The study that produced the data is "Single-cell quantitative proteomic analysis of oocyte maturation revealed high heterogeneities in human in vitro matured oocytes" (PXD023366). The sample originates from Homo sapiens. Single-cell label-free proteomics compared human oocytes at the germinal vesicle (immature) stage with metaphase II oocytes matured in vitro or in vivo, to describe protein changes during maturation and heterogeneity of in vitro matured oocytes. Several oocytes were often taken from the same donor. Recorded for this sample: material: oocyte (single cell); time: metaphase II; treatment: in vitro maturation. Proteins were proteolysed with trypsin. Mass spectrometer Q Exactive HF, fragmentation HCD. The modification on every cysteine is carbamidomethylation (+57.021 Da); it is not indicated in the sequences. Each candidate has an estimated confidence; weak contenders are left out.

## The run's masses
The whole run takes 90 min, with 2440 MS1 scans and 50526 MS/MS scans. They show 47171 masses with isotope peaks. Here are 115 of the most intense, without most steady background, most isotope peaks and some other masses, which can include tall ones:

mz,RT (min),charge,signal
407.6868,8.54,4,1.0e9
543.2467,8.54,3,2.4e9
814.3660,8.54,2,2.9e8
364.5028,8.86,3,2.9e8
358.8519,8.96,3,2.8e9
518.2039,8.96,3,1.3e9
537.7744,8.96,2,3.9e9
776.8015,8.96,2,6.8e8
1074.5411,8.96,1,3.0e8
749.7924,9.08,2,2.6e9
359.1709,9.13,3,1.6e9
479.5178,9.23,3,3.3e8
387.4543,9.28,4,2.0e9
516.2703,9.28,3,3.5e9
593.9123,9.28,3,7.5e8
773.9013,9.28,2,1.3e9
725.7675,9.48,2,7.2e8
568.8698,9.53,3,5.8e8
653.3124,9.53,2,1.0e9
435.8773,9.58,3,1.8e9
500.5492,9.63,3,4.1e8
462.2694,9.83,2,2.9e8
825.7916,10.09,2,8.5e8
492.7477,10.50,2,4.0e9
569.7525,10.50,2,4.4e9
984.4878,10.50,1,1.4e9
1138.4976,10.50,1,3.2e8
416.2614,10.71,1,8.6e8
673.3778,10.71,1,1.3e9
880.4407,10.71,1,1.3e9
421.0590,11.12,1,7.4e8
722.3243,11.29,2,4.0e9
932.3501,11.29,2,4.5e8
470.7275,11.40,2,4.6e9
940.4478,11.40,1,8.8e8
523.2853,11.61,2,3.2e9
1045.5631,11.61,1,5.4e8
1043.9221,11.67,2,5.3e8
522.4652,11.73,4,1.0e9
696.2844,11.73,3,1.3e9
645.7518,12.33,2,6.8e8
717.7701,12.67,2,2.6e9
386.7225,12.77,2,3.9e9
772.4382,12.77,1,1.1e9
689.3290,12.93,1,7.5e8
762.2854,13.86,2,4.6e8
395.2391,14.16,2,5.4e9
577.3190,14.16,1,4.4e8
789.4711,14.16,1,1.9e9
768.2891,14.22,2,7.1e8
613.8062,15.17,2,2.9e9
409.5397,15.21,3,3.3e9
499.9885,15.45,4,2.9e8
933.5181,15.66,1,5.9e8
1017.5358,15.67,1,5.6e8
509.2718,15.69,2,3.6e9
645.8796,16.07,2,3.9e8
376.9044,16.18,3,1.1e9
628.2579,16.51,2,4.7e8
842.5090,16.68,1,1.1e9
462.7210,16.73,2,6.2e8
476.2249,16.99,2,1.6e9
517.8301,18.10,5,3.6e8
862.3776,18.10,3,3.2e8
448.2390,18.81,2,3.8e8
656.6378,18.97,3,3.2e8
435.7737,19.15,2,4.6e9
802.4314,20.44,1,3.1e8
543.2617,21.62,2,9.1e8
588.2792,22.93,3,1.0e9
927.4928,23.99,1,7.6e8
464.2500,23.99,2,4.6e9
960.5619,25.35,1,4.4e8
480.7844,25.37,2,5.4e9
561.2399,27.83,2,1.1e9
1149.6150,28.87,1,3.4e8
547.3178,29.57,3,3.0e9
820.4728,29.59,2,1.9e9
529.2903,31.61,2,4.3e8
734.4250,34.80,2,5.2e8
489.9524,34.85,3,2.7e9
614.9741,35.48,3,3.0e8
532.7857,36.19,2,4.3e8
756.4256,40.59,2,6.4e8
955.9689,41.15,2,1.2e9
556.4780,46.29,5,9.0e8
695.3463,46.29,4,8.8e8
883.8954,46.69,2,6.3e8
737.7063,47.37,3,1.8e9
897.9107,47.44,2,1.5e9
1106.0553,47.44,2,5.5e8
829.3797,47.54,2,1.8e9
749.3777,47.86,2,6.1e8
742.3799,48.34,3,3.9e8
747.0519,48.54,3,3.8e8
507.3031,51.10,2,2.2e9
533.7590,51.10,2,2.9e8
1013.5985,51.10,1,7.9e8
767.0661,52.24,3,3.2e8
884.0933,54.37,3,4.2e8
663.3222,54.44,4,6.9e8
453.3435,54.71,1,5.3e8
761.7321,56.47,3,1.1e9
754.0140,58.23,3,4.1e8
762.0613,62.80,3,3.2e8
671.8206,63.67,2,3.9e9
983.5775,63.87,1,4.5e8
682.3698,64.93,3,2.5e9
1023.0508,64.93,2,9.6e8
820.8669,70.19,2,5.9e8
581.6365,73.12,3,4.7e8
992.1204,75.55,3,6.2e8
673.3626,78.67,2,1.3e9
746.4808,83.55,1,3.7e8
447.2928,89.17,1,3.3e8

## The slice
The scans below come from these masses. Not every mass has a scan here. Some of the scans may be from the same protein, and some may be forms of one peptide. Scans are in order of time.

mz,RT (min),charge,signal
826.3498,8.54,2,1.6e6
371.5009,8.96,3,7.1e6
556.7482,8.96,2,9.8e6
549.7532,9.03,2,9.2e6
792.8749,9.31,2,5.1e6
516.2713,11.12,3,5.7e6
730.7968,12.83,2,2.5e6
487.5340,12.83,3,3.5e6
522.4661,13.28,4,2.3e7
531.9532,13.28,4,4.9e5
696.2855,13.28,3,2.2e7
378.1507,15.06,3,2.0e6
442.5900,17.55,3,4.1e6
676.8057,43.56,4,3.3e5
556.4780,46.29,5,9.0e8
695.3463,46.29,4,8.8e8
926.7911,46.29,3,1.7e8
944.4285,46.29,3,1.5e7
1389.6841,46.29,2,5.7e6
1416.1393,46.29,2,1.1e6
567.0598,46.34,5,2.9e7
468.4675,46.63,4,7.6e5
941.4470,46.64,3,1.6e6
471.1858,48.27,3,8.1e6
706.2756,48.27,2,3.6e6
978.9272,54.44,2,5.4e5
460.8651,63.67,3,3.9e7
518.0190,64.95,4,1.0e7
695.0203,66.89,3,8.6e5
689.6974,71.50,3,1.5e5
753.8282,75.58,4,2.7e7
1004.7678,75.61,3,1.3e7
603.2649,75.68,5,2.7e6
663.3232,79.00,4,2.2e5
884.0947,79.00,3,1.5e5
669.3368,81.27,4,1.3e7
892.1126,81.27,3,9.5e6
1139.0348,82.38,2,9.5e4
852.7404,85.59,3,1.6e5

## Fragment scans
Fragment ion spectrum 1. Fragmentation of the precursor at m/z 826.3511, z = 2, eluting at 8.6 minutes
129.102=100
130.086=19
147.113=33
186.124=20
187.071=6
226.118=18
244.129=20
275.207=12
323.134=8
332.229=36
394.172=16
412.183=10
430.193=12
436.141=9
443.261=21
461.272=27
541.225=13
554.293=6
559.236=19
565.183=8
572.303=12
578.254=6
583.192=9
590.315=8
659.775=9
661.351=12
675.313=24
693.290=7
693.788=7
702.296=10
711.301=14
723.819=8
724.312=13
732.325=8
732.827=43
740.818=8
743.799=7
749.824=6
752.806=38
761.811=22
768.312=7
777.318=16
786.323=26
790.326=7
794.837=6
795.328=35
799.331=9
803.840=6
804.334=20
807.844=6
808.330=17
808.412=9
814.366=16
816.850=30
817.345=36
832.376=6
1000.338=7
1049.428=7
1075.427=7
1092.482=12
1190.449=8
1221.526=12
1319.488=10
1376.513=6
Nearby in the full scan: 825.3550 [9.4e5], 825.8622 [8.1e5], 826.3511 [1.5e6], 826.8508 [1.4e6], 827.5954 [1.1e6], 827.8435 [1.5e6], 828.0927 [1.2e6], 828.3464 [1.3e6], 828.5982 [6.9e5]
Proposed peptide: ADDKETCFAEEGKK, carrying an aluminium ion in place of three protons (+23.958 Da) at an undetermined site (strong, 90%)
Source protein: Albumin (ALB, P02768)
Peaks accounted for: 129.102 = y1-H2O | 817.345 = prec-H2O^2 | 332.229 = y3 | 147.113 = y1 | 461.272 = y4 | 443.261 = y4-H2O | 130.086 = y1-NH3 | 724.312 = y12-H2O^2 | 661.351 = y6 | 430.193 = b4 | 572.303 = y5-H2O | 275.207 = y2 | 412.183 = b4-H2O | 808.412 = y7 | 583.192 = b5 | 565.183 = b5-H2O | 590.315 = y5 | 187.071 = b2

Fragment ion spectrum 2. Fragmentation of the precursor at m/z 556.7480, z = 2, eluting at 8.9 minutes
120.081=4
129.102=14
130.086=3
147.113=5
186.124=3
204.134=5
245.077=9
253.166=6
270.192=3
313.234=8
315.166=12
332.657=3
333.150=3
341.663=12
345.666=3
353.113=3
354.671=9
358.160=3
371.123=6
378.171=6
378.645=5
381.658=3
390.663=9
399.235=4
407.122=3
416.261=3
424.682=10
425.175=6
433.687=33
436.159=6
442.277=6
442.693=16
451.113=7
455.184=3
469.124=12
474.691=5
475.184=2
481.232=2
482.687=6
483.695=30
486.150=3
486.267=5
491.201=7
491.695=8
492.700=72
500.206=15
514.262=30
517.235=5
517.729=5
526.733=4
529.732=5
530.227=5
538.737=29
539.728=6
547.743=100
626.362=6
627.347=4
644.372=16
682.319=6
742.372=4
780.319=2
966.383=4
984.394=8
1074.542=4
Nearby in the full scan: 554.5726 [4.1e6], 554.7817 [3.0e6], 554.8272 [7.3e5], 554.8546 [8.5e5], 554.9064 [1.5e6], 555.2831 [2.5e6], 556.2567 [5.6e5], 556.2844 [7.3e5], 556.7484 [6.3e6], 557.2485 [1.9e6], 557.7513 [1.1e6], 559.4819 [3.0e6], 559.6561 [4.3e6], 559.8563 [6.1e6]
Proposed peptide: LDELRDEGK with a calcium ion in place of two protons (+37.947 Da); the site is not settled (strong, 90%)
Source protein: Albumin (ALB, P02768)
Peaks accounted for: 547.743 = prec-H2O^2 | 433.687 = y7-H2O^2 | 483.695 = b8^2 | 514.262 = internal-DELR | 442.693 = y7^2 | 500.206 = y8^2 | 129.102 = y1-H2O | 469.124 = y4-NH3 | 245.077 = internal-DE | 491.695 = y8-NH3^2 | 491.201 = y8-H2O^2 | 371.123 = y3 | 378.171 = y6^2 | 474.691 = b8-H2O^2 | 204.134 = y2 | 147.113 = y1 | 966.383 = b8 | 399.235 = internal-ELR | 627.347 = b5 | 742.372 = b6 | 130.086 = y1-NH3 | 358.160 = b3 | 455.184 = b7^2 | 353.113 = y3-H2O | 486.150 = y4 | 186.124 = y2-H2O | 270.192 = internal-LR | 475.184 = b8-NH3^2

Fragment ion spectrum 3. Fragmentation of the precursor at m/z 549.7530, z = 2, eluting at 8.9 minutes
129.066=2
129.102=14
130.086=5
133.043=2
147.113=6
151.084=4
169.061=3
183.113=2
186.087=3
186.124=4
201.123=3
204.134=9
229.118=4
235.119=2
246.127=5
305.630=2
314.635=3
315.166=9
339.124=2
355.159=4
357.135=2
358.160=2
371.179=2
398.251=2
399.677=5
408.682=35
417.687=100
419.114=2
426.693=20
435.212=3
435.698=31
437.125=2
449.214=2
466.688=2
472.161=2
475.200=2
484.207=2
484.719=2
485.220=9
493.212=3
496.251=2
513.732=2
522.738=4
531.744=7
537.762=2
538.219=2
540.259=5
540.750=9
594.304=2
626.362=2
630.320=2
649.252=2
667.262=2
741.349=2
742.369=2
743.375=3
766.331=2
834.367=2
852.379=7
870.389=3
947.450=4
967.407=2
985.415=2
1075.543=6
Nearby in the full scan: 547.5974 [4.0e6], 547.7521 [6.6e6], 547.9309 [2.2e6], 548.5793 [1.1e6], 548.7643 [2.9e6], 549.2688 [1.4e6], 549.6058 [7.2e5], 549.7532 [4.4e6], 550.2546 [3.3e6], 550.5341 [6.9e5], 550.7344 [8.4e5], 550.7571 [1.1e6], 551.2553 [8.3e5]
Relative to scan 2, this peptide measures about 13.99 Da lighter. The peaks in common include that scan's b3, b6, y1 and y2. Moved by the same mass, divided by the ion's charge: that scan's y3 to 357.135, y4 to 472.161, y6^2 to 371.179, y7^2 to 435.698, y8^2 to 493.212.
Proposed peptide: LDELRDEGK with an aluminium ion in place of three protons (+23.958 Da); the site is not settled (strong, 90%)
Source protein: Albumin (ALB, P02768)
Peaks accounted for: 435.698 = y7^2 | 426.693 = y7-H2O^2 | 129.102 = y1-H2O | 204.134 = y2 | 540.750 = prec-H2O^2 | 852.379 = y7-H2O | 147.113 = y1 | 130.086 = y1-NH3 | 229.118 = b2 | 186.124 = y2-H2O | 870.389 = y7 | 201.123 = a2 | 493.212 = y8^2 | 314.635 = y5^2 | 538.219 = internal-LRDE[+23.9581] | 484.207 = y8-H2O^2 | 371.179 = y6^2 | 985.415 = y8 | 967.407 = y8-H2O | 357.135 = y3 | 742.369 = b6 | 358.160 = b3 | 339.124 = y3-H2O | 472.161 = y4 | 305.630 = y5-H2O^2 | 741.349 = y6

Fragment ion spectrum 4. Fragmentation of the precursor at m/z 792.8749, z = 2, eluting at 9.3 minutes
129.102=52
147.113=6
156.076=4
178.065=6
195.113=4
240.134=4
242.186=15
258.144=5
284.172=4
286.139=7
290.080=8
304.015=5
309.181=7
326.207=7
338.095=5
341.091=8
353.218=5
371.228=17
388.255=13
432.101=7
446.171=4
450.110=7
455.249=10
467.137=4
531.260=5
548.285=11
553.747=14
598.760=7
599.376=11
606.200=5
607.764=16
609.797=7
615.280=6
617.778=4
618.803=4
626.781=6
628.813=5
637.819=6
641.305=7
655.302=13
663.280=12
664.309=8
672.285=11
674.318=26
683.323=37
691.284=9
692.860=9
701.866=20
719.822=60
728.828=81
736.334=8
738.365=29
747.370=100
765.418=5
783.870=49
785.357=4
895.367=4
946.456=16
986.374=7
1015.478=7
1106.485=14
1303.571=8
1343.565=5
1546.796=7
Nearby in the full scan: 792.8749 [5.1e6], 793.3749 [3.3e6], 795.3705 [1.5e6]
Proposed peptide: LKECCEKPLLEK plus a calcium ion in place of two protons (+37.947 Da), site not determined (strong, 90%)
Source protein: Albumin (ALB, P02768)
Peaks accounted for: 719.822 = b11^2 | 129.102 = y1-H2O | 783.870 = prec-H2O^2 | 371.228 = b3 | 607.764 = y9^2 | 242.186 = b2 | 655.302 = b10^2 | 663.280 = y10-H2O^2 | 672.285 = y10^2 | 599.376 = y5 | 691.284 = b5 | 736.334 = y11^2 | 598.760 = b9^2 | 432.101 = internal-ECC-H2O | 450.110 = internal-ECC | 986.374 = b7 | 147.113 = y1 | 1343.565 = y10 | 353.218 = b3-H2O | 258.144 = y2-H2O | 531.260 = b4

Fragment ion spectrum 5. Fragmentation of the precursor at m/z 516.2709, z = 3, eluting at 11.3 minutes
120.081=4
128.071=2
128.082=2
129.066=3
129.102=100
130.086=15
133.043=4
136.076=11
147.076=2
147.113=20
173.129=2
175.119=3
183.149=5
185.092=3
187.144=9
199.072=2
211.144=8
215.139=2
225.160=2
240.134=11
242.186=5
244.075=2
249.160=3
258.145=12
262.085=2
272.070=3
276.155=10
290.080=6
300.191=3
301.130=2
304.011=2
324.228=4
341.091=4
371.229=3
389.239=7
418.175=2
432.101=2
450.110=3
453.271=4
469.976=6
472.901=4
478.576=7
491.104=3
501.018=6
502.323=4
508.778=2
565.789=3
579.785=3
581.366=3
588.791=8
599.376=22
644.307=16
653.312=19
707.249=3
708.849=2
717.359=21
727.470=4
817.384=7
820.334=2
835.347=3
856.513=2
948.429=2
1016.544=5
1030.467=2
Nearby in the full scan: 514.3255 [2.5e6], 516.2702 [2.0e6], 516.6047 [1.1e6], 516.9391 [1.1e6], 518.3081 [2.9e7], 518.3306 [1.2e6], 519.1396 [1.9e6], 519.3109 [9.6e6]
Against scan 4, the neutral mass is about 37.94 Da lighter. The peaks in common include that scan's b2, b3, y1 and y5. Moved by the same mass, divided by the ion's charge: that scan's b7 to 948.429, b9^2 to 579.785, y9^2 to 588.791, y10^2 to 653.312, y11^2 to 717.359.
Proposed peptide: LKECCEKPLLEK (very strong, 99%)
Source protein: Albumin (ALB, P02768)
Peaks accounted for: 129.102 = y1-H2O | 599.376 = y5 | 717.359 = y11^2 | 147.113 = y1 | 653.312 = y10^2 | 644.307 = y10-H2O^2 | 130.086 = y1-NH3 | 258.145 = y2-H2O | 276.155 = y2 | 588.791 = y9^2 | 211.144 = internal-PL | 478.576 = y11^3 | 389.239 = y3 | 290.080 = internal-EC | 183.149 = internal-PL-CO | 1016.544 = y8 | 242.186 = b2 | 133.043 = C(cam) immonium | 324.228 = internal-PLL | 453.271 = internal-PLLE | 727.470 = y6 | 502.323 = y4 | 300.191 = y5^2 | 581.366 = y5-H2O | 371.229 = b3 | 579.785 = b9^2 | 450.110 = internal-ECC | 272.070 = internal-EC-H2O | 820.334 = b6 | 418.175 = internal-KEC | 432.101 = internal-ECC-H2O | 225.160 = b2-NH3 | 948.429 = b7 | 856.513 = y7 | 708.849 = y11-NH3^2 | 508.778 = y8^2 | 262.085 = internal-EC-CO

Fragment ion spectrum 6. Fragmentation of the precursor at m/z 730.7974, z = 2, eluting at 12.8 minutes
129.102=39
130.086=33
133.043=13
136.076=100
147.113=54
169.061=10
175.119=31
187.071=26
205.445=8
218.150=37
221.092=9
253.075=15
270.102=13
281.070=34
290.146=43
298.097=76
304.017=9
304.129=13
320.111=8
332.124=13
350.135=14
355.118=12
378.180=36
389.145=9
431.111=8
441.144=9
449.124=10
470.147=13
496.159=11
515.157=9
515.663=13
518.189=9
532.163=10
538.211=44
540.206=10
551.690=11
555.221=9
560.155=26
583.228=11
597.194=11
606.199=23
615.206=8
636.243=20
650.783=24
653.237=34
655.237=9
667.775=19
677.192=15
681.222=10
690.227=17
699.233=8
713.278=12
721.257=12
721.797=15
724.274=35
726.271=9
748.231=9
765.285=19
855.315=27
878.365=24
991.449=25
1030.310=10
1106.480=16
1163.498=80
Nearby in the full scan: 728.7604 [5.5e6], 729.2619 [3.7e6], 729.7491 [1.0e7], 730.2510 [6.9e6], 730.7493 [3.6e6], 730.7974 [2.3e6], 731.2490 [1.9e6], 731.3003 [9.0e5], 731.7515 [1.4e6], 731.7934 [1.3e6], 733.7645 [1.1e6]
Proposed peptide: CHGDLLECADDR (very strong, 99%)
Source protein: Albumin (ALB, P02768)
Peaks accounted for: 1163.498 = y10 | 298.097 = b2 | 290.146 = y2 | 175.119 = y1 | 991.449 = y8 | 650.783 = y11^2 | 878.365 = y7 | 636.243 = y5 | 765.285 = y6 | 1106.480 = y9 | 721.797 = prec-H2O^2 | 470.147 = b4 | 270.102 = a2 | 133.043 = a1 | 355.118 = b3 | 583.228 = b5

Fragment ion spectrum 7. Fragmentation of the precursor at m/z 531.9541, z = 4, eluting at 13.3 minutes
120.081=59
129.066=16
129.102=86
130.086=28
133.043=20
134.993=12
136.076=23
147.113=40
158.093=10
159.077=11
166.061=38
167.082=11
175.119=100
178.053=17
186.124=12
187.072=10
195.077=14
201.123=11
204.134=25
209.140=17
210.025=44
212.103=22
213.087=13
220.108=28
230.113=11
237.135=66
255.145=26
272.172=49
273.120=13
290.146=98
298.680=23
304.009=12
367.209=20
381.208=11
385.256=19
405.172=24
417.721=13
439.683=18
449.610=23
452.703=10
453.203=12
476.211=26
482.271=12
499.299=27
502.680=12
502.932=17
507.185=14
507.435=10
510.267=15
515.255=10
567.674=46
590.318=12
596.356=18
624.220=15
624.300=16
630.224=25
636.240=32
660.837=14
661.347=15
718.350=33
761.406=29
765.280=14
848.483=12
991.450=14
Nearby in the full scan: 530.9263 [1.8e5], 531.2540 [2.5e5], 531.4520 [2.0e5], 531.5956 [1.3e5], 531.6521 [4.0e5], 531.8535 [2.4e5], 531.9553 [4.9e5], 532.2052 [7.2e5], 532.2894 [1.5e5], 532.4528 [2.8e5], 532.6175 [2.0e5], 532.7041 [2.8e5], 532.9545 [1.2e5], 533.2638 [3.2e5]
Compared with scan 6, the neutral mass is about 664.21 Da heavier. The peaks in common include that scan's y1, y2, y5, y6 and y8.
Proposed peptide: VHTECCHGDLLECADDR, carrying a potassium ion in place of a proton (+37.956 Da) at an undetermined site (strong, 90%)
Source protein: Albumin (ALB, P02768)
Peaks accounted for: 175.119 = y1 | 290.146 = y2 | 237.135 = b2 | 567.674 = b9^2 | 636.240 = y5 | 476.211 = y4 | 630.224 = y15^3 | 405.172 = y3 | 133.043 = C(cam) immonium | 439.683 = y7^2 | 209.140 = a2 | 624.220 = b10^2 | 991.450 = y8 | 765.280 = y6 | 507.185 = y16^4 | 273.120 = y2-NH3 | 507.435 = y16^4 13C | 158.093 = y1-NH3

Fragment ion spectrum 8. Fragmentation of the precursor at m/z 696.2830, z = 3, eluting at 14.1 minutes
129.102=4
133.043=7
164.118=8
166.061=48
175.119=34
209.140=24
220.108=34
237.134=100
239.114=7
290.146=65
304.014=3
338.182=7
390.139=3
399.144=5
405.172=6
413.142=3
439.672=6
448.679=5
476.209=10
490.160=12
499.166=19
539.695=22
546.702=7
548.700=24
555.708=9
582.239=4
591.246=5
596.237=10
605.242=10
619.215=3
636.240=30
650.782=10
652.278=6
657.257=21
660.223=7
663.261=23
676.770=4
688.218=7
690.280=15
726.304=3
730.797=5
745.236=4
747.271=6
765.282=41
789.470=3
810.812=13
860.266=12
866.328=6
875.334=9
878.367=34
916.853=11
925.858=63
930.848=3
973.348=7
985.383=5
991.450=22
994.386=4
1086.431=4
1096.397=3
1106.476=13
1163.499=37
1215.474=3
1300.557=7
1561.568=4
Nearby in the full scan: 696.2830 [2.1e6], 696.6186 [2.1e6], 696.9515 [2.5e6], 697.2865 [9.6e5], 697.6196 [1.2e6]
Compared with scan 7, this peptide measures about 37.96 Da lighter. Recurring here: scan 7's b2, y1, y2, y3, y4, y5, y6 and y8. Moved by the same mass, divided by the ion's charge: that scan's b9^2 to 548.700, b10^2 to 605.242.
Proposed peptide: VHTECCHGDLLECADDR (very strong, 99%)
Source protein: Albumin (ALB, P02768)
Peaks accounted for: 237.134 = b2 | 290.146 = y2 | 925.858 = y15^2 | 765.282 = y6 | 1163.499 = y10 | 175.119 = y1 | 878.367 = y7 | 636.240 = y5 | 548.700 = b9^2 | 209.140 = a2 | 663.261 = y16^3 | 539.695 = b9-H2O^2 | 991.450 = y8 | 690.280 = prec-H2O^3 | 810.812 = y13^2 | 1106.476 = y9 | 916.853 = y15-H2O^2 | 605.242 = b10^2 | 476.209 = y4 | 596.237 = b10-H2O^2 | 650.782 = y11^2 | 875.334 = y14^2 | 1300.557 = y11 | 133.043 = C(cam) immonium | 338.182 = b3 | 239.114 = internal-HT | 866.328 = y14-H2O^2 | 747.271 = y6-H2O | 405.172 = y3 | 730.797 = y12^2 | 985.383 = y16-H2O^2 | 994.386 = y16^2 | 726.304 = b12^2 | 1096.397 = b9 | 619.215 = y5-NH3

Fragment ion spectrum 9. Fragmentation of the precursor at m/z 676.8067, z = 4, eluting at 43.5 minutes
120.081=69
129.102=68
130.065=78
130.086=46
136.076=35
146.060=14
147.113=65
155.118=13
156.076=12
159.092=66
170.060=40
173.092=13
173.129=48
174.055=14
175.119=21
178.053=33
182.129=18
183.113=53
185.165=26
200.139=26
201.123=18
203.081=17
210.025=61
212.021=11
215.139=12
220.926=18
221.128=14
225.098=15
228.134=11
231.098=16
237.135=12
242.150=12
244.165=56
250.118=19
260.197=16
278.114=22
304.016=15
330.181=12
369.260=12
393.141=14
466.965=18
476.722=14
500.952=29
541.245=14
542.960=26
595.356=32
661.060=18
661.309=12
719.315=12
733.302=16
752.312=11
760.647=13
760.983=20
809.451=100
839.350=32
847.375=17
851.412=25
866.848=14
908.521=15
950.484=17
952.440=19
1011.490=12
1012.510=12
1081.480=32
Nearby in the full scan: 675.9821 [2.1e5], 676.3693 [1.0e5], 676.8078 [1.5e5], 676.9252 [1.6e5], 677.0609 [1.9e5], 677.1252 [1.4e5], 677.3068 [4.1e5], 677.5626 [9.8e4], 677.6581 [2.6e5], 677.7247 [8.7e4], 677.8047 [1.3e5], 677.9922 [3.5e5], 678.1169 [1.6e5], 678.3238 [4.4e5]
Proposed peptide: LVRPEVDVM[+15.9949]CTAFHDNEETFLK plus a calcium ion in place of two protons (+37.947 Da), site not determined (weak, 40%)
Source protein: Albumin (ALB, P02768), if the peptide is right
Peaks accounted for: 809.451 = b7 | 120.081 = F immonium | 129.102 = y1-H2O | 147.113 = y1 | 130.086 = y1-NH3 | 595.356 = b5 | 185.165 = a2 | 260.197 = y2 | 908.521 = b8 | 369.260 = b3

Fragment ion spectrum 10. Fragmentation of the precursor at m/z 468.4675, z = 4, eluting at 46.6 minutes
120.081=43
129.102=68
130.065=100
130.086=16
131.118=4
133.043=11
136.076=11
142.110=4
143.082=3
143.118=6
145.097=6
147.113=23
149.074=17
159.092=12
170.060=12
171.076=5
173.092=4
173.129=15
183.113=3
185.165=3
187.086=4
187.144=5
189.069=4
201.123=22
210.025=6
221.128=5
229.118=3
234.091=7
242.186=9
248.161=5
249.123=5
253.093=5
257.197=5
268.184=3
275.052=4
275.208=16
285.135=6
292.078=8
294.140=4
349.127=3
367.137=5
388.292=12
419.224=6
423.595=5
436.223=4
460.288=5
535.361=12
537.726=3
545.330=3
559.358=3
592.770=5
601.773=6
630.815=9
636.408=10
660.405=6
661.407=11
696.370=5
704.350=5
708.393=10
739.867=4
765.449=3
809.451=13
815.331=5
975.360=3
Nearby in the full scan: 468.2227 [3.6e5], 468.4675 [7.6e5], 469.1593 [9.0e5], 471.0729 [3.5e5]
Proposed peptide: MCTAFHDNEETFLKK (very strong, 99%)
Source protein: Albumin (ALB, P02768)
Peaks accounted for: 129.102 = y1-H2O | 120.081 = F immonium | 147.113 = y1 | 130.086 = y1-NH3 | 275.208 = y2 | 388.292 = y3 | 535.361 = y4 | 133.043 = C(cam) immonium | 636.408 = y5 | 630.815 = y10^2 | 292.078 = b2 | 704.350 = y11^2 | 367.137 = internal-HDN | 257.197 = y2-H2O | 739.867 = y12^2 | 268.184 = y4^2 | 765.449 = y6

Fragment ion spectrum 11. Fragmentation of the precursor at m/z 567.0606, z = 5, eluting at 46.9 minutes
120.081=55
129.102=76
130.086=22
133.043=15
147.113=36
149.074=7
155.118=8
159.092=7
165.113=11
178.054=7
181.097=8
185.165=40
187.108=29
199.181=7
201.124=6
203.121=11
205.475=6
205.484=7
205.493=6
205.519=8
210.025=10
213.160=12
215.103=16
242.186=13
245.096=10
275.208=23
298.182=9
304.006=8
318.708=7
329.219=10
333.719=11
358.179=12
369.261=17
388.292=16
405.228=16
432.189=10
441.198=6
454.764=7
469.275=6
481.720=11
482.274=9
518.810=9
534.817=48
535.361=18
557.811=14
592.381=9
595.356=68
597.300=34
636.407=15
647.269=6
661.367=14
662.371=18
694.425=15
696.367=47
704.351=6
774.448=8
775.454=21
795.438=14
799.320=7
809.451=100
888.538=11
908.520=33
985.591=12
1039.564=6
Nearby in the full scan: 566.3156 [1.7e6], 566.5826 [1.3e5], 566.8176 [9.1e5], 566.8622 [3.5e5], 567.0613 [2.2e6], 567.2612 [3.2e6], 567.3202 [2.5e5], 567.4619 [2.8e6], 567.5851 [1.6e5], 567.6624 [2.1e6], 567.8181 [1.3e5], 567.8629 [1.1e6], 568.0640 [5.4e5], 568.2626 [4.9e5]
Relative to scan 10, the neutral mass is about 960.43 Da heavier. Shared peaks include that scan's y1, y2, y3, y4 and y5.
Proposed peptide: LVRPEVDVMCTAFHDNEETFLKK with an iron(III) ion in place of three protons (+52.911 Da); the site is not settled (strong, 90%)
Source protein: Albumin (ALB, P02768)
Peaks accounted for: 809.451 = b7 | 129.102 = y1-H2O | 595.356 = b5 | 120.081 = F immonium | 185.165 = a2 | 147.113 = y1 | 908.520 = b8 | 187.108 = internal-VD-CO | 275.208 = y2 | 130.086 = y1-NH3 | 535.361 = y4 | 369.261 = b3 | 388.292 = y3 | 405.228 = b7^2 | 215.103 = internal-VD | 694.425 = b6 | 133.043 = C(cam) immonium | 636.407 = y5 | 242.186 = internal-LK | 213.160 = b2 | 482.274 = internal-VRPE | 298.182 = b5^2 | 454.764 = b8^2 | 318.708 = y5^2 | 441.198 = internal-PEVD | 1039.564 = b9

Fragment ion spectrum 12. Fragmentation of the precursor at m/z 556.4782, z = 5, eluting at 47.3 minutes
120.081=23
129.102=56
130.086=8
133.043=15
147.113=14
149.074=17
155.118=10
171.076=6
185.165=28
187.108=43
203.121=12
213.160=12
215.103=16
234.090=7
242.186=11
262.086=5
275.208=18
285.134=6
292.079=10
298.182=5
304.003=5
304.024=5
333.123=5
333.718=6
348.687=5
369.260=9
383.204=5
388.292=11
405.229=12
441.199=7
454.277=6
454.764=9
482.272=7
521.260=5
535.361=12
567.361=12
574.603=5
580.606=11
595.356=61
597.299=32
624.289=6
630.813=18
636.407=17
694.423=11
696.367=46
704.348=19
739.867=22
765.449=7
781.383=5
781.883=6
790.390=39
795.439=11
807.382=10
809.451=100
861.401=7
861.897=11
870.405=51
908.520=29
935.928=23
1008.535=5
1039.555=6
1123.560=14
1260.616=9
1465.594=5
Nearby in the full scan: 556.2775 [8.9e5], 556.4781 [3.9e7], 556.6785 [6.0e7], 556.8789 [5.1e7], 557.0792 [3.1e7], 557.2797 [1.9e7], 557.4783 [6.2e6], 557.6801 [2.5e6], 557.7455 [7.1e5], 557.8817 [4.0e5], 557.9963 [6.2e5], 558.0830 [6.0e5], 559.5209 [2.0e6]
Against scan 11, this peptide measures about 52.91 Da lighter. The peaks in common include that scan's b8, b8^2, b9, y1, y2, y3, y4 and y5.
Proposed peptide: LVRPEVDVMCTAFHDNEETFLKK (very strong, 99%)
Source protein: Albumin (ALB, P02768)
Peaks accounted for: 809.451 = b7 | 595.356 = b5 | 129.102 = y1-H2O | 870.405 = y14^2 | 187.108 = internal-VD-CO | 790.390 = y13^2 | 908.520 = b8 | 185.165 = a2 | 120.081 = F immonium | 935.928 = y15^2 | 739.867 = y12^2 | 704.348 = y11^2 | 630.813 = y10^2 | 275.208 = y2 | 636.407 = y5 | 215.103 = internal-VD | 133.043 = C(cam) immonium | 147.113 = y1 | 1123.560 = y9 | 535.361 = y4 | 405.229 = b7^2 | 213.160 = b2 | 567.361 = a5 | 694.423 = b6 | 388.292 = y3 | 580.606 = y14^3 | 242.186 = internal-LK | 861.897 = y14-NH3^2 | 292.079 = internal-MC | 369.260 = b3 | 1260.616 = y10 | 454.764 = b8^2 | 130.086 = y1-NH3 | 765.449 = y6 | 441.199 = internal-PEVD | 482.272 = internal-VRPE | 234.090 = internal-CT-CO | 861.401 = y14-H2O^2 | 624.289 = y15^3 | 781.883 = y13-NH3^2 | 285.134 = internal-FH | 1039.555 = b9 | 781.383 = y13-H2O^2 | 333.123 = internal-CTA | 383.204 = internal-RPE | 298.182 = b5^2 | 1008.535 = y8 | 262.086 = internal-CT

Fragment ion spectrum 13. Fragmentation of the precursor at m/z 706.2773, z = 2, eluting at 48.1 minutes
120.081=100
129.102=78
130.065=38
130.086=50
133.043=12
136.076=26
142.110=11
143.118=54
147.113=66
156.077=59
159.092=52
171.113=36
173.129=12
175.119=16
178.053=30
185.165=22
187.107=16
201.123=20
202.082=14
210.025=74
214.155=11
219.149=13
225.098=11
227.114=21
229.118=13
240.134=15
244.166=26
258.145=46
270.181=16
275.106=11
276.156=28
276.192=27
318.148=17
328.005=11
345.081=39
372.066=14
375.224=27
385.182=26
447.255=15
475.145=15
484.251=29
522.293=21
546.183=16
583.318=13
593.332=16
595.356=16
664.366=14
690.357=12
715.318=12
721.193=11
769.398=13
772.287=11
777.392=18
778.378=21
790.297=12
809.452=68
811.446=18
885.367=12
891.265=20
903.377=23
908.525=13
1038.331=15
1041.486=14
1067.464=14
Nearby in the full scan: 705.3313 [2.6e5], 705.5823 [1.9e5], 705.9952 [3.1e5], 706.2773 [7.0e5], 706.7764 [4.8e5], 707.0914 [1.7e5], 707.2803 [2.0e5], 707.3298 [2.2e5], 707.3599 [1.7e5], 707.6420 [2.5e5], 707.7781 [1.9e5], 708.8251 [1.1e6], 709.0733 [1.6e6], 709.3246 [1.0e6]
Proposed peptide: AVM[+15.9949]DDFAAFVEK + an iron(III) ion in place of three protons (+52.911 Da) (site open) (strong, 90%)
Source protein: Albumin (ALB, P02768)
Peaks accounted for: 120.081 = F immonium | 129.102 = y1-H2O | 147.113 = y1 | 143.118 = a2 | 130.086 = y1-NH3 | 258.145 = y2-H2O | 171.113 = b2 | 276.156 = y2 | 375.224 = y3 | 522.293 = y4 | 318.148 = b3 | 593.332 = y5 | 664.366 = y6

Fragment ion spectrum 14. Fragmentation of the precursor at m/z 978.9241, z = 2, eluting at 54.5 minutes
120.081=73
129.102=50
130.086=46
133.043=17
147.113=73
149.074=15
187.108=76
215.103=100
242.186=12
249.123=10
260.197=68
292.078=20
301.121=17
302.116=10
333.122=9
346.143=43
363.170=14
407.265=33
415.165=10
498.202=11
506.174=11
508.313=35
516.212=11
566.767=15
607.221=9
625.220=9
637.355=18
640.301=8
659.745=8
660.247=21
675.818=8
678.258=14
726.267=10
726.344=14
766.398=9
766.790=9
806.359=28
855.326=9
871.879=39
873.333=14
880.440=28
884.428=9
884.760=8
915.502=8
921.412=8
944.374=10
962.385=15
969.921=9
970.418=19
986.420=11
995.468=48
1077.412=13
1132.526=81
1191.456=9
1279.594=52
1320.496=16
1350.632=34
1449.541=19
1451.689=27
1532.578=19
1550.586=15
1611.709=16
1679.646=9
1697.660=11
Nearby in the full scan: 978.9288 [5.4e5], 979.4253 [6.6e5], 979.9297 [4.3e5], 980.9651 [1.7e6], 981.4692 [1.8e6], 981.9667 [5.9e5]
Proposed peptide: DVMCTAFHDNEETFLK (very strong, 99%)
Source protein: Albumin (ALB, P02768)
Peaks accounted for: 215.103 = b2 | 1132.526 = y9 | 187.108 = a2 | 147.113 = y1 | 120.081 = F immonium | 260.197 = y2 | 1279.594 = y10 | 129.102 = y1-H2O | 995.468 = y8 | 130.086 = y1-NH3 | 346.143 = b3 | 871.879 = y14^2 | 508.313 = y4 | 1350.632 = y11 | 407.265 = y3 | 806.359 = y13^2 | 880.440 = y7 | 1451.689 = y12 | 660.247 = b6-H2O | 292.078 = internal-MC | 970.418 = prec-NH3^2 | 1532.578 = b13-H2O | 1449.541 = b12 | 637.355 = y5 | 133.043 = C(cam) immonium | 1611.709 = y13 | 1320.496 = b11 | 962.385 = b8 | 566.767 = y9^2 | 1550.586 = b13 | 678.258 = b6 | 726.344 = y12^2 | 1077.412 = b9 | 242.186 = y2-H2O | 1697.660 = b14 | 506.174 = b4 | 249.123 = internal-TF | 944.374 = b8-H2O | 333.122 = internal-CTA | 969.921 = prec-H2O^2 | 607.221 = b5 | 1679.646 = b14-H2O | 1191.456 = b10 | 766.398 = y6 | 766.790 = b13-H2O^2 | 675.818 = y11^2 | 640.301 = y10^2 | 921.412 = y15^2

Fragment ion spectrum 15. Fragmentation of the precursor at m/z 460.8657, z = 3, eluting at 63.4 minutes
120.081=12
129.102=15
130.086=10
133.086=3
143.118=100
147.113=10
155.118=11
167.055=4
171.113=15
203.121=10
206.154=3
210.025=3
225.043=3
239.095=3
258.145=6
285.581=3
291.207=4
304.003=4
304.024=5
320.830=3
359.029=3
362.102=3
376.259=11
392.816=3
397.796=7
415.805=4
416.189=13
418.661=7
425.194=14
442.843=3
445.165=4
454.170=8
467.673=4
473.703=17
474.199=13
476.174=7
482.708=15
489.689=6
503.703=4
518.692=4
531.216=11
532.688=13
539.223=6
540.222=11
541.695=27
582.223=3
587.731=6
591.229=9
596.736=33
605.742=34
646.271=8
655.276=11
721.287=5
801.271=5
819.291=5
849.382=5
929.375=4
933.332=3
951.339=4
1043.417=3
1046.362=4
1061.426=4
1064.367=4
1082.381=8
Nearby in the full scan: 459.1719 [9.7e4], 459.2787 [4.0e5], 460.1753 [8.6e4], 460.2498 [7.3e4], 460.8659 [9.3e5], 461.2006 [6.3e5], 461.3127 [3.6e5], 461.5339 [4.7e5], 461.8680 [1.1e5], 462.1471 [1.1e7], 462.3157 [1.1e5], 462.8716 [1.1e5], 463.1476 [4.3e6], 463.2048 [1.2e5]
Proposed peptide: not identified

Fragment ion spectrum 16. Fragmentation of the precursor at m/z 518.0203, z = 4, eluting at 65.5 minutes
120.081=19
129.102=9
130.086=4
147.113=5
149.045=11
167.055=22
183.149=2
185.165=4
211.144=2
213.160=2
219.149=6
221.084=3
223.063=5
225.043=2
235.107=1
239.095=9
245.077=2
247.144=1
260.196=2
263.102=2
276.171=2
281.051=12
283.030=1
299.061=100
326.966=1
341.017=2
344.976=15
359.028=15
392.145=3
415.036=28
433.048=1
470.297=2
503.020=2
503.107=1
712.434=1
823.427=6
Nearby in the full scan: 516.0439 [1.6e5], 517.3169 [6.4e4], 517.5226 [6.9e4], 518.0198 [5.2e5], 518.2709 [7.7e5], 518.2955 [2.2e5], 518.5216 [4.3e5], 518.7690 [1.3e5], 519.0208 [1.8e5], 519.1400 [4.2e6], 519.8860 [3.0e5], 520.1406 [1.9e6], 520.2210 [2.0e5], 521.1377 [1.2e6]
Proposed peptide: VFDEFKPLVEEPQNLIK, carrying an aluminium ion in place of three protons (+23.958 Da) at an undetermined site (weak, 40%)
Source protein: Albumin (ALB, P02768), if the peptide is right
Peaks accounted for: 120.081 = F immonium | 129.102 = y1-H2O | 219.149 = a2 | 147.113 = y1 | 130.086 = y1-NH3 | 470.297 = y4-NH3 | 260.196 = y2 | 247.144 = b2 | 712.434 = y6

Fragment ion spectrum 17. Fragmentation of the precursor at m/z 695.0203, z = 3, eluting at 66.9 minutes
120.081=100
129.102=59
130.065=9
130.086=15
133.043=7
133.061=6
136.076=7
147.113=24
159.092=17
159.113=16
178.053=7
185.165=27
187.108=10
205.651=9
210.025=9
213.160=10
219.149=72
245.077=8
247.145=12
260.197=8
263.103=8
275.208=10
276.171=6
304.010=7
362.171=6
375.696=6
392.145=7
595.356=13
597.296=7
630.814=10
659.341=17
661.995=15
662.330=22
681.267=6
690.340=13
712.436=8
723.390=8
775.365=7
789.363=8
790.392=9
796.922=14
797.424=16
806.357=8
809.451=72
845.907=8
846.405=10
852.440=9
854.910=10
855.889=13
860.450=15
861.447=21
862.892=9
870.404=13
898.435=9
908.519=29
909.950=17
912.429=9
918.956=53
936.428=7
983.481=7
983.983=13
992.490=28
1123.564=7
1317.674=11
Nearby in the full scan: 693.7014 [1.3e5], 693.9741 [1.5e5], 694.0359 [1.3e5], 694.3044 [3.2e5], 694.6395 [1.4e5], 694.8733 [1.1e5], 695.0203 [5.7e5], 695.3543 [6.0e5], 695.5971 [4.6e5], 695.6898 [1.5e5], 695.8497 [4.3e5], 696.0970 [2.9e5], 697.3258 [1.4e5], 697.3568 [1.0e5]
Proposed peptide: VFDEFKPLVEEPQNLIK with a calcium ion in place of two protons (+37.947 Da) (unlocalised) (strong, 90%)
Source protein: Albumin (ALB, P02768)
Peaks accounted for: 120.081 = F immonium | 219.149 = a2 | 129.102 = y1-H2O | 918.956 = y15^2 | 992.490 = y16^2 | 185.165 = internal-LV-CO | 147.113 = y1 | 662.330 = y16^3 13C | 861.447 = y14^2 | 659.341 = y11^2 | 909.950 = y15-H2O^2 | 797.424 = y13^2 13C | 661.995 = y16^3 | 130.086 = y1-NH3 | 796.922 = y13^2 | 855.889 = b14^2 | 983.983 = y16-NH3^2 | 247.145 = b2 | 1317.674 = y11 | 213.160 = internal-LV | 846.405 = b7-NH3 | 852.440 = y14-H2O^2 | 912.429 = b15^2 | 712.436 = y6 | 245.077 = internal-DE | 723.390 = y12^2 | 263.103 = internal-FD | 260.197 = y2 | 983.481 = y16-H2O^2 | 392.145 = internal-FDE | 362.171 = b3 | 276.171 = internal-FK

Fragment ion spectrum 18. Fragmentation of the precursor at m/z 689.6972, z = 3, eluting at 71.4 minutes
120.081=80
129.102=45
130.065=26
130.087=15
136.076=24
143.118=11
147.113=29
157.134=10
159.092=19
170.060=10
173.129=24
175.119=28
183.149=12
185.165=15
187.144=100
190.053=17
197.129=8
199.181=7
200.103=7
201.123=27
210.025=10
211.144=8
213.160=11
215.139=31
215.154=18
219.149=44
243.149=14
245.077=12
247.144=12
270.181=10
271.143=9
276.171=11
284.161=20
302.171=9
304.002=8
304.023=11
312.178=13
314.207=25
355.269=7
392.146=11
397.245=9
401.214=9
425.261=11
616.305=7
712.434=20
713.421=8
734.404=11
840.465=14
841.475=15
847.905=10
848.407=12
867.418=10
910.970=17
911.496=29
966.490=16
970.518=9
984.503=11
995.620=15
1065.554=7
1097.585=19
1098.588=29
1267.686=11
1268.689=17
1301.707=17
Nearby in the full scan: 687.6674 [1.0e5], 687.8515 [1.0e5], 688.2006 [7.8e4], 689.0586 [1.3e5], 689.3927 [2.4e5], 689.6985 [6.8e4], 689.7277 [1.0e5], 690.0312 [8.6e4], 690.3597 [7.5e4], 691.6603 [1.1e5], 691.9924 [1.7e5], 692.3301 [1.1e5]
Proposed peptide: VFDEFKPLVEEPQNLIK + a sodium ion in place of a proton (+21.982 Da) (site open) (weak, 40%)
Source protein: Albumin (ALB, P02768), if the peptide is right
Peaks accounted for: 187.144 = y3^2 | 120.081 = F immonium | 129.102 = y1-H2O | 219.149 = a2 | 147.113 = y1 | 712.434 = y6 | 910.970 = y15^2 | 130.087 = y1-NH3 | 841.475 = y7 | 247.144 = b2 | 848.407 = b14^2 13C | 984.503 = y16^2 | 847.905 = b14^2 | 970.518 = y8 | 355.269 = y3-H2O

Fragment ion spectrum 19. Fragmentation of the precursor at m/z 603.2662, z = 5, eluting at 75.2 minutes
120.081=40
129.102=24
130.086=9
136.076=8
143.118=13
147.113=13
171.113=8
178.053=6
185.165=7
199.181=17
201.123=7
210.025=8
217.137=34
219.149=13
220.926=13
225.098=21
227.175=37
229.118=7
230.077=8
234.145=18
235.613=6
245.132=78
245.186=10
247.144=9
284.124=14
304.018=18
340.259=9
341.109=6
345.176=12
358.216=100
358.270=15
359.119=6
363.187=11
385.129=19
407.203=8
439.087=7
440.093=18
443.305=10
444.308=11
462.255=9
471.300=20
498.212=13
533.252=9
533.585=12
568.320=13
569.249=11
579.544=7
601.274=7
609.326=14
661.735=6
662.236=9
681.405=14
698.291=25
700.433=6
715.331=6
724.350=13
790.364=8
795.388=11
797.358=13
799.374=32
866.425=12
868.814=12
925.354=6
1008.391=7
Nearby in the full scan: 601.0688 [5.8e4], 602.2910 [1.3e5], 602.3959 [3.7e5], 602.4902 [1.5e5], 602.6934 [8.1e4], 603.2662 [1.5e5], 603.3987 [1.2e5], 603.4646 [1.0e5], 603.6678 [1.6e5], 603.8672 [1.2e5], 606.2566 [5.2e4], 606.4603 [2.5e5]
Proposed peptide: SHCIAEVENDEMPADLPSLAADFVESK, carrying a potassium ion in place of a proton (+37.956 Da) at an undetermined site (strong, 90%)
Source protein: Albumin (ALB, P02768)
Peaks accounted for: 120.081 = F immonium | 799.374 = y15^2 | 698.291 = b6 | 129.102 = y1-H2O | 225.098 = b2 | 385.129 = b3 | 234.145 = y2 | 609.326 = y5 | 498.212 = b4 | 724.350 = y6 | 147.113 = y1 | 797.358 = b7 | 345.176 = y3-H2O | 866.425 = y8 | 868.814 = b15^2 | 569.249 = b5 | 795.388 = y7 | 363.187 = y3 | 130.086 = y1-NH3 | 462.255 = y4 | 1008.391 = b18-H2O^2 | 359.119 = internal-END | 715.331 = y13^2 | 341.109 = internal-END-H2O | 925.354 = b16^2

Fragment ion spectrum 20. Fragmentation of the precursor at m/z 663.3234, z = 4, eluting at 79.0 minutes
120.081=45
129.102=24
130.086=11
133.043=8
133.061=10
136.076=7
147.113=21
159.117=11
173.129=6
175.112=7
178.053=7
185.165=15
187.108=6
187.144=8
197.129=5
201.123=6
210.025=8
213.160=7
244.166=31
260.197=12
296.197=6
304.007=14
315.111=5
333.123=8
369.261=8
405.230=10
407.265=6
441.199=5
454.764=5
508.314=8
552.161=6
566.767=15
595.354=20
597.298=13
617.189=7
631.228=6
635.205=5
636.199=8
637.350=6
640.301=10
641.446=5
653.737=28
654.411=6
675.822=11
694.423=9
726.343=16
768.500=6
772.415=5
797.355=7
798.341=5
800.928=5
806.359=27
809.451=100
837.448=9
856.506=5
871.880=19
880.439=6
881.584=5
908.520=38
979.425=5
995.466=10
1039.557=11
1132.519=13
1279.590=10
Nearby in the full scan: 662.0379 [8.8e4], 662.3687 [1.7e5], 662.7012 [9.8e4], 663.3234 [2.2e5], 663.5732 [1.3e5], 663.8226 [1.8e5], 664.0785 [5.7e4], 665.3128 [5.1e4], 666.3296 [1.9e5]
Compared with scan 12, the neutral mass is about 128.09 Da lighter. Recurring here: that scan's b5, b6, b7, b7^2, b8, b8^2, b9 and y1. Moved by the same mass: that scan's y3 to 260.197 (y2 here), y4 to 407.265 (y3 here), y5 to 508.314 (y4 here), y6 to 637.350 (y5 here), y8 to 880.439 (y7 here).
Proposed peptide: LVRPEVDVMCTAFHDNEETFLK (very strong, 99%)
Source protein: Albumin (ALB, P02768)
Peaks accounted for: 809.451 = b7 | 120.081 = F immonium | 908.520 = b8 | 806.359 = y13^2 | 129.102 = y1-H2O | 147.113 = y1 | 595.354 = b5 | 871.880 = y14^2 | 726.343 = y12^2 | 185.165 = a2 | 566.767 = y9^2 | 1132.519 = y9 | 260.197 = y2 | 1039.557 = b9 | 130.086 = y1-NH3 | 675.822 = y11^2 | 1279.590 = y10 | 405.230 = b7^2 | 995.466 = y8 | 640.301 = y10^2 | 694.423 = b6 | 369.261 = b3 | 133.043 = C(cam) immonium | 508.314 = y4 | 333.123 = internal-CTA | 213.160 = b2 | 797.355 = y13-H2O^2 | 880.439 = y7 | 637.350 = y5 | 407.265 = y3 | 454.764 = b8^2 | 441.199 = internal-PEVD | 315.111 = internal-CTA-H2O

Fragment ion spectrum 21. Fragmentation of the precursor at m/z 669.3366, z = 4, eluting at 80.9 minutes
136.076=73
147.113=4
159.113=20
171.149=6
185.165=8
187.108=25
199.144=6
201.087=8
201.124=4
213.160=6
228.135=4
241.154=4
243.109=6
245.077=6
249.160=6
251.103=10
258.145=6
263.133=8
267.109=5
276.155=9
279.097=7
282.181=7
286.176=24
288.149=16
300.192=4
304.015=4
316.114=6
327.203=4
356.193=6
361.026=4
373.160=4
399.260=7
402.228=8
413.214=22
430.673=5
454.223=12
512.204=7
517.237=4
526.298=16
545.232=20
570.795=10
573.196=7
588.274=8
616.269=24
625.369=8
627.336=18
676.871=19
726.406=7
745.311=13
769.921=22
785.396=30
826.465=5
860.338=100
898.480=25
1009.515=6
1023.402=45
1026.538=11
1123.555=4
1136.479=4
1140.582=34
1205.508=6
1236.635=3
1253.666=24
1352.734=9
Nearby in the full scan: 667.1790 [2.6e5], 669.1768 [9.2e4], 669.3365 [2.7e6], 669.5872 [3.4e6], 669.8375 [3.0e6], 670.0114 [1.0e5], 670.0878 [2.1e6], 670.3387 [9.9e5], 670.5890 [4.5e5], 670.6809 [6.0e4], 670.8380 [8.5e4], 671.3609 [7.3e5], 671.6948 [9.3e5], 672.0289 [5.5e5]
Proposed peptide: RMPCAEDYLSVVLNQLCVLHEK (very strong, 99%)
Source protein: Albumin (ALB, P02768)
Peaks accounted for: 860.338 = b7 | 136.076 = Y immonium | 1023.402 = b8 | 1140.582 = y9 | 785.396 = y6 | 898.480 = y7 | 187.108 = internal-SV | 286.176 = internal-SVV | 1253.666 = y10 | 616.269 = b5 | 769.921 = y13^2 | 413.214 = y3 | 545.232 = b4 | 159.113 = internal-SV-CO | 676.871 = y11^2 | 627.336 = y10^2 | 526.298 = y4 | 288.149 = b2 | 745.311 = b6 | 1026.538 = y8 | 251.103 = internal-DY-CO | 570.795 = y9^2 | 1352.734 = y11 | 276.155 = y2 | 625.369 = y5 | 588.274 = a5 | 185.165 = internal-VL-CO | 201.087 = internal-AE | 512.204 = b8^2 | 282.181 = internal-LSV-H2O | 573.196 = internal-PCAED | 279.097 = internal-DY | 399.260 = internal-LSVV | 726.406 = y12^2 | 316.114 = internal-AED | 1205.508 = b10-H2O | 171.149 = internal-VV-CO | 356.193 = internal-LNQ | 243.109 = internal-NQ | 258.145 = y2-H2O | 245.077 = internal-ED | 213.160 = internal-VL | 1009.515 = y8-NH3 | 199.144 = internal-VV | 430.673 = b7^2 | 826.465 = y14^2 | 267.109 = internal-HE | 1123.555 = y9-NH3 | 300.192 = internal-LSV | 517.237 = a4 | 327.203 = internal-VLN | 228.135 = internal-LN | 1136.479 = b9 | 201.124 = internal-LS | 147.113 = y1 | 373.160 = b6^2 | 1236.635 = y10-NH3

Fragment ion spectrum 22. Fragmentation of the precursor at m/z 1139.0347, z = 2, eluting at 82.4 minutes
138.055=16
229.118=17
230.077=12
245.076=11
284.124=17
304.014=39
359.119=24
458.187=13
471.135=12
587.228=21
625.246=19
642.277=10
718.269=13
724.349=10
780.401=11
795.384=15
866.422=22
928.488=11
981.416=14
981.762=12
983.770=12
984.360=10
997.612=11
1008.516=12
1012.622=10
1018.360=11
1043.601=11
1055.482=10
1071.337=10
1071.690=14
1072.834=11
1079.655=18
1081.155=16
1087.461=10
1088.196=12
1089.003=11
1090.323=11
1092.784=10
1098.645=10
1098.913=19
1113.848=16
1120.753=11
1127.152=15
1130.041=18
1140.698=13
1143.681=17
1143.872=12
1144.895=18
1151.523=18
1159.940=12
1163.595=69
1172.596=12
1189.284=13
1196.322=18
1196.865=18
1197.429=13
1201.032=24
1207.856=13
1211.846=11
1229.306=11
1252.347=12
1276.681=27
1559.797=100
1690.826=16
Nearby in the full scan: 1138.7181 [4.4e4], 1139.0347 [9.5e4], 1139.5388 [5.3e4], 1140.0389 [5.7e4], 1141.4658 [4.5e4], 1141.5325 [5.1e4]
Relative to scan 19, this peptide measures about 735.24 Da lighter. The peaks in common include scan 19's y6, y7 and y8.
Proposed peptide: VENDEMPADLPSLAADFVESK (strong, 90%)
Source protein: Albumin (ALB, P02768)
Peaks accounted for: 1559.797 = y15 | 1163.595 = y11 | 1276.681 = y12 | 359.119 = internal-END | 866.422 = y8 | 587.228 = b5 | 1130.041 = prec-H2O^2 | 229.118 = b2 | 284.124 = internal-PAD | 1690.826 = y16 | 795.384 = y7 | 718.269 = b6 | 458.187 = b4 | 780.401 = y15^2 | 984.360 = b9-NH3 | 724.349 = y6

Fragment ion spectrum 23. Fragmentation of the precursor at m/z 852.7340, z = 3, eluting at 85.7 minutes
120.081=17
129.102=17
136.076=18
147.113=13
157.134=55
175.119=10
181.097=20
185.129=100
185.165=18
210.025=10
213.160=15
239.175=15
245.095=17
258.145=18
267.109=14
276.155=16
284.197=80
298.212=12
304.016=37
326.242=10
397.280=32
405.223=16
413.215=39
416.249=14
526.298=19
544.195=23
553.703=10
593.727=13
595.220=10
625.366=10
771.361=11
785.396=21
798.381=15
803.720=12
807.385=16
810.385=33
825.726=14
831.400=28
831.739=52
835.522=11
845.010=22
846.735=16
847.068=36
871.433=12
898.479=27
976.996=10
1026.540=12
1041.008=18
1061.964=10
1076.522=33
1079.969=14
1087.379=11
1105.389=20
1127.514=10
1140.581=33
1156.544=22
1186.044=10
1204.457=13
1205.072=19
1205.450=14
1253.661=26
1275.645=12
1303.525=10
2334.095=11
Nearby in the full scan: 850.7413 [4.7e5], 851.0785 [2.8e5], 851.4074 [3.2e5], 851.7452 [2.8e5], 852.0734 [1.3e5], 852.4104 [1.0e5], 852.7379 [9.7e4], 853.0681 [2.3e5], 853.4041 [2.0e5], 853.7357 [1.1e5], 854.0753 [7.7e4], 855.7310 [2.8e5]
Relative to scan 21, this peptide measures about 118.14 Da lighter. The peaks in common include that scan's y3, y4, y5, y6, y7, y8, y9 and y10.
Proposed peptide: M[+15.9949]PCAEDYLSVVLNQLCVLHEK with a sodium ion in place of a proton (+21.982 Da) (unlocalised) (strong, 90%)
Source protein: Albumin (ALB, P02768)
Peaks accounted for: 831.739 = prec-CH4SO^3 13C | 413.215 = y3 | 847.068 = prec-NH3^3 | 1140.581 = y9 | 1076.522 = y18^2 | 831.400 = prec-CH4SO^3 | 898.479 = y7 | 1253.661 = y10 | 1156.544 = y19^2 | 785.396 = y6 | 1105.389 = b9 | 181.097 = b2-CH4SO | 526.298 = y4 | 1205.072 = y20^2 | 136.076 = Y immonium | 258.145 = y2-H2O | 1041.008 = y17^2 | 245.095 = b2 | 129.102 = y1-H2O | 846.735 = prec-H2O^3 | 276.155 = y2 | 1205.450 = b10 13C | 1204.457 = b10 | 147.113 = y1 | 803.720 = y20^3 | 1026.540 = y8 | 1087.379 = b9-H2O | 1303.525 = b11 | 625.366 = y5

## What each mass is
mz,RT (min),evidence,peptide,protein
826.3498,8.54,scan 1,"ADDKETCFAEEGKK plus an aluminium ion in place of three protons (+23.958 Da), site not determined",ALB
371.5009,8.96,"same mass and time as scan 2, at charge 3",LDELRDEGK with a calcium ion in place of two protons (+37.947 Da) (unlocalised),ALB
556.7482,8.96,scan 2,LDELRDEGK + a calcium ion in place of two protons (+37.947 Da) (site open),ALB
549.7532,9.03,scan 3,"LDELRDEGK plus an aluminium ion in place of three protons (+23.958 Da), site not determined",ALB
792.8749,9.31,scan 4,LKECCEKPLLEK + a calcium ion in place of two protons (+37.947 Da) (site open),ALB
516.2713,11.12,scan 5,LKECCEKPLLEK,ALB
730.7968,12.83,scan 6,CHGDLLECADDR,ALB
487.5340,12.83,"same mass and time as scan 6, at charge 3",CHGDLLECADDR,ALB
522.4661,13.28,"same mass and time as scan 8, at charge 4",VHTECCHGDLLECADDR,ALB
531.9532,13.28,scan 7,VHTECCHGDLLECADDR + a potassium ion in place of a proton (+37.956 Da) (site open),ALB
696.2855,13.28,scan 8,VHTECCHGDLLECADDR,ALB
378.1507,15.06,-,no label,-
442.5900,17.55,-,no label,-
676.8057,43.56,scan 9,LVRPEVDVM[+15.9949]CTAFHDNEETFLK with a calcium ion in place of two protons (+37.947 Da) (unlocalised) (only a guess),"ALB, if the peptide is right"
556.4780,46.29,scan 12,LVRPEVDVMCTAFHDNEETFLKK,ALB
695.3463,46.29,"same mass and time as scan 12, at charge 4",LVRPEVDVMCTAFHDNEETFLKK,ALB
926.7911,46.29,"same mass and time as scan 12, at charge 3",LVRPEVDVMCTAFHDNEETFLKK,ALB
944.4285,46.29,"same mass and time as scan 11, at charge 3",LVRPEVDVMCTAFHDNEETFLKK with an iron(III) ion in place of three protons (+52.911 Da) (unlocalised),ALB
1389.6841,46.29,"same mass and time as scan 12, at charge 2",LVRPEVDVMCTAFHDNEETFLKK,ALB
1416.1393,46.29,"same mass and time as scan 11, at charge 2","LVRPEVDVMCTAFHDNEETFLKK plus an iron(III) ion in place of three protons (+52.911 Da), site not determined",ALB
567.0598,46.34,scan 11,LVRPEVDVMCTAFHDNEETFLKK with an iron(III) ion in place of three protons (+52.911 Da) (unlocalised),ALB
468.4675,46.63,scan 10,MCTAFHDNEETFLKK,ALB
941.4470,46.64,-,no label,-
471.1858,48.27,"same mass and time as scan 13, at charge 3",AVM[+15.9949]DDFAAFVEK + an iron(III) ion in place of three protons (+52.911 Da) (site open),ALB
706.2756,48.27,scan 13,"AVM[+15.9949]DDFAAFVEK plus an iron(III) ion in place of three protons (+52.911 Da), site not determined",ALB
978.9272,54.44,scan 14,DVMCTAFHDNEETFLK,ALB
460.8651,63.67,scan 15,no label,-
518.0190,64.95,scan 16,VFDEFKPLVEEPQNLIK + an aluminium ion in place of three protons (+23.958 Da) (site open) (only a guess),"ALB, if the peptide is right"
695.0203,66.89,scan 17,"VFDEFKPLVEEPQNLIK plus a calcium ion in place of two protons (+37.947 Da), site not determined",ALB
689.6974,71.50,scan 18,VFDEFKPLVEEPQNLIK with a sodium ion in place of a proton (+21.982 Da); the site is not settled (only a guess),"ALB, if the peptide is right"
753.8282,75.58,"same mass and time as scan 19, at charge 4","SHCIAEVENDEMPADLPSLAADFVESK, carrying a potassium ion in place of a proton (+37.956 Da) at an undetermined site",ALB
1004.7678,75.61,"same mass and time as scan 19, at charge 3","SHCIAEVENDEMPADLPSLAADFVESK, carrying a potassium ion in place of a proton (+37.956 Da) at an undetermined site",ALB
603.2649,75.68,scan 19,SHCIAEVENDEMPADLPSLAADFVESK + a potassium ion in place of a proton (+37.956 Da) (site open),ALB
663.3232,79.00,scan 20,LVRPEVDVMCTAFHDNEETFLK,ALB
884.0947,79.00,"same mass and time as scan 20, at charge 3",LVRPEVDVMCTAFHDNEETFLK,ALB
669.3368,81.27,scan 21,RMPCAEDYLSVVLNQLCVLHEK,ALB
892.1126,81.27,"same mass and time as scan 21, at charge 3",RMPCAEDYLSVVLNQLCVLHEK,ALB
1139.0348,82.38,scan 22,VENDEMPADLPSLAADFVESK,ALB
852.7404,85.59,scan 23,"M[+15.9949]PCAEDYLSVVLNQLCVLHEK plus a sodium ion in place of a proton (+21.982 Da), site not determined",ALB

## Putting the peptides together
- Scans 1, 2, 3, 4, 5, 6, 7, 8, 10, 11, 12, 13, 14, 17, 19, 20, 21, 22 and 23: 15 peptides of Albumin (ALB, P02768). These scans cover residues 139-161, 206-214, 265-281, 299-337, 397-413, 469-490, 570-581 and 585-598 of its 609 residues. Scans 9, 16 and 18 may belong here too.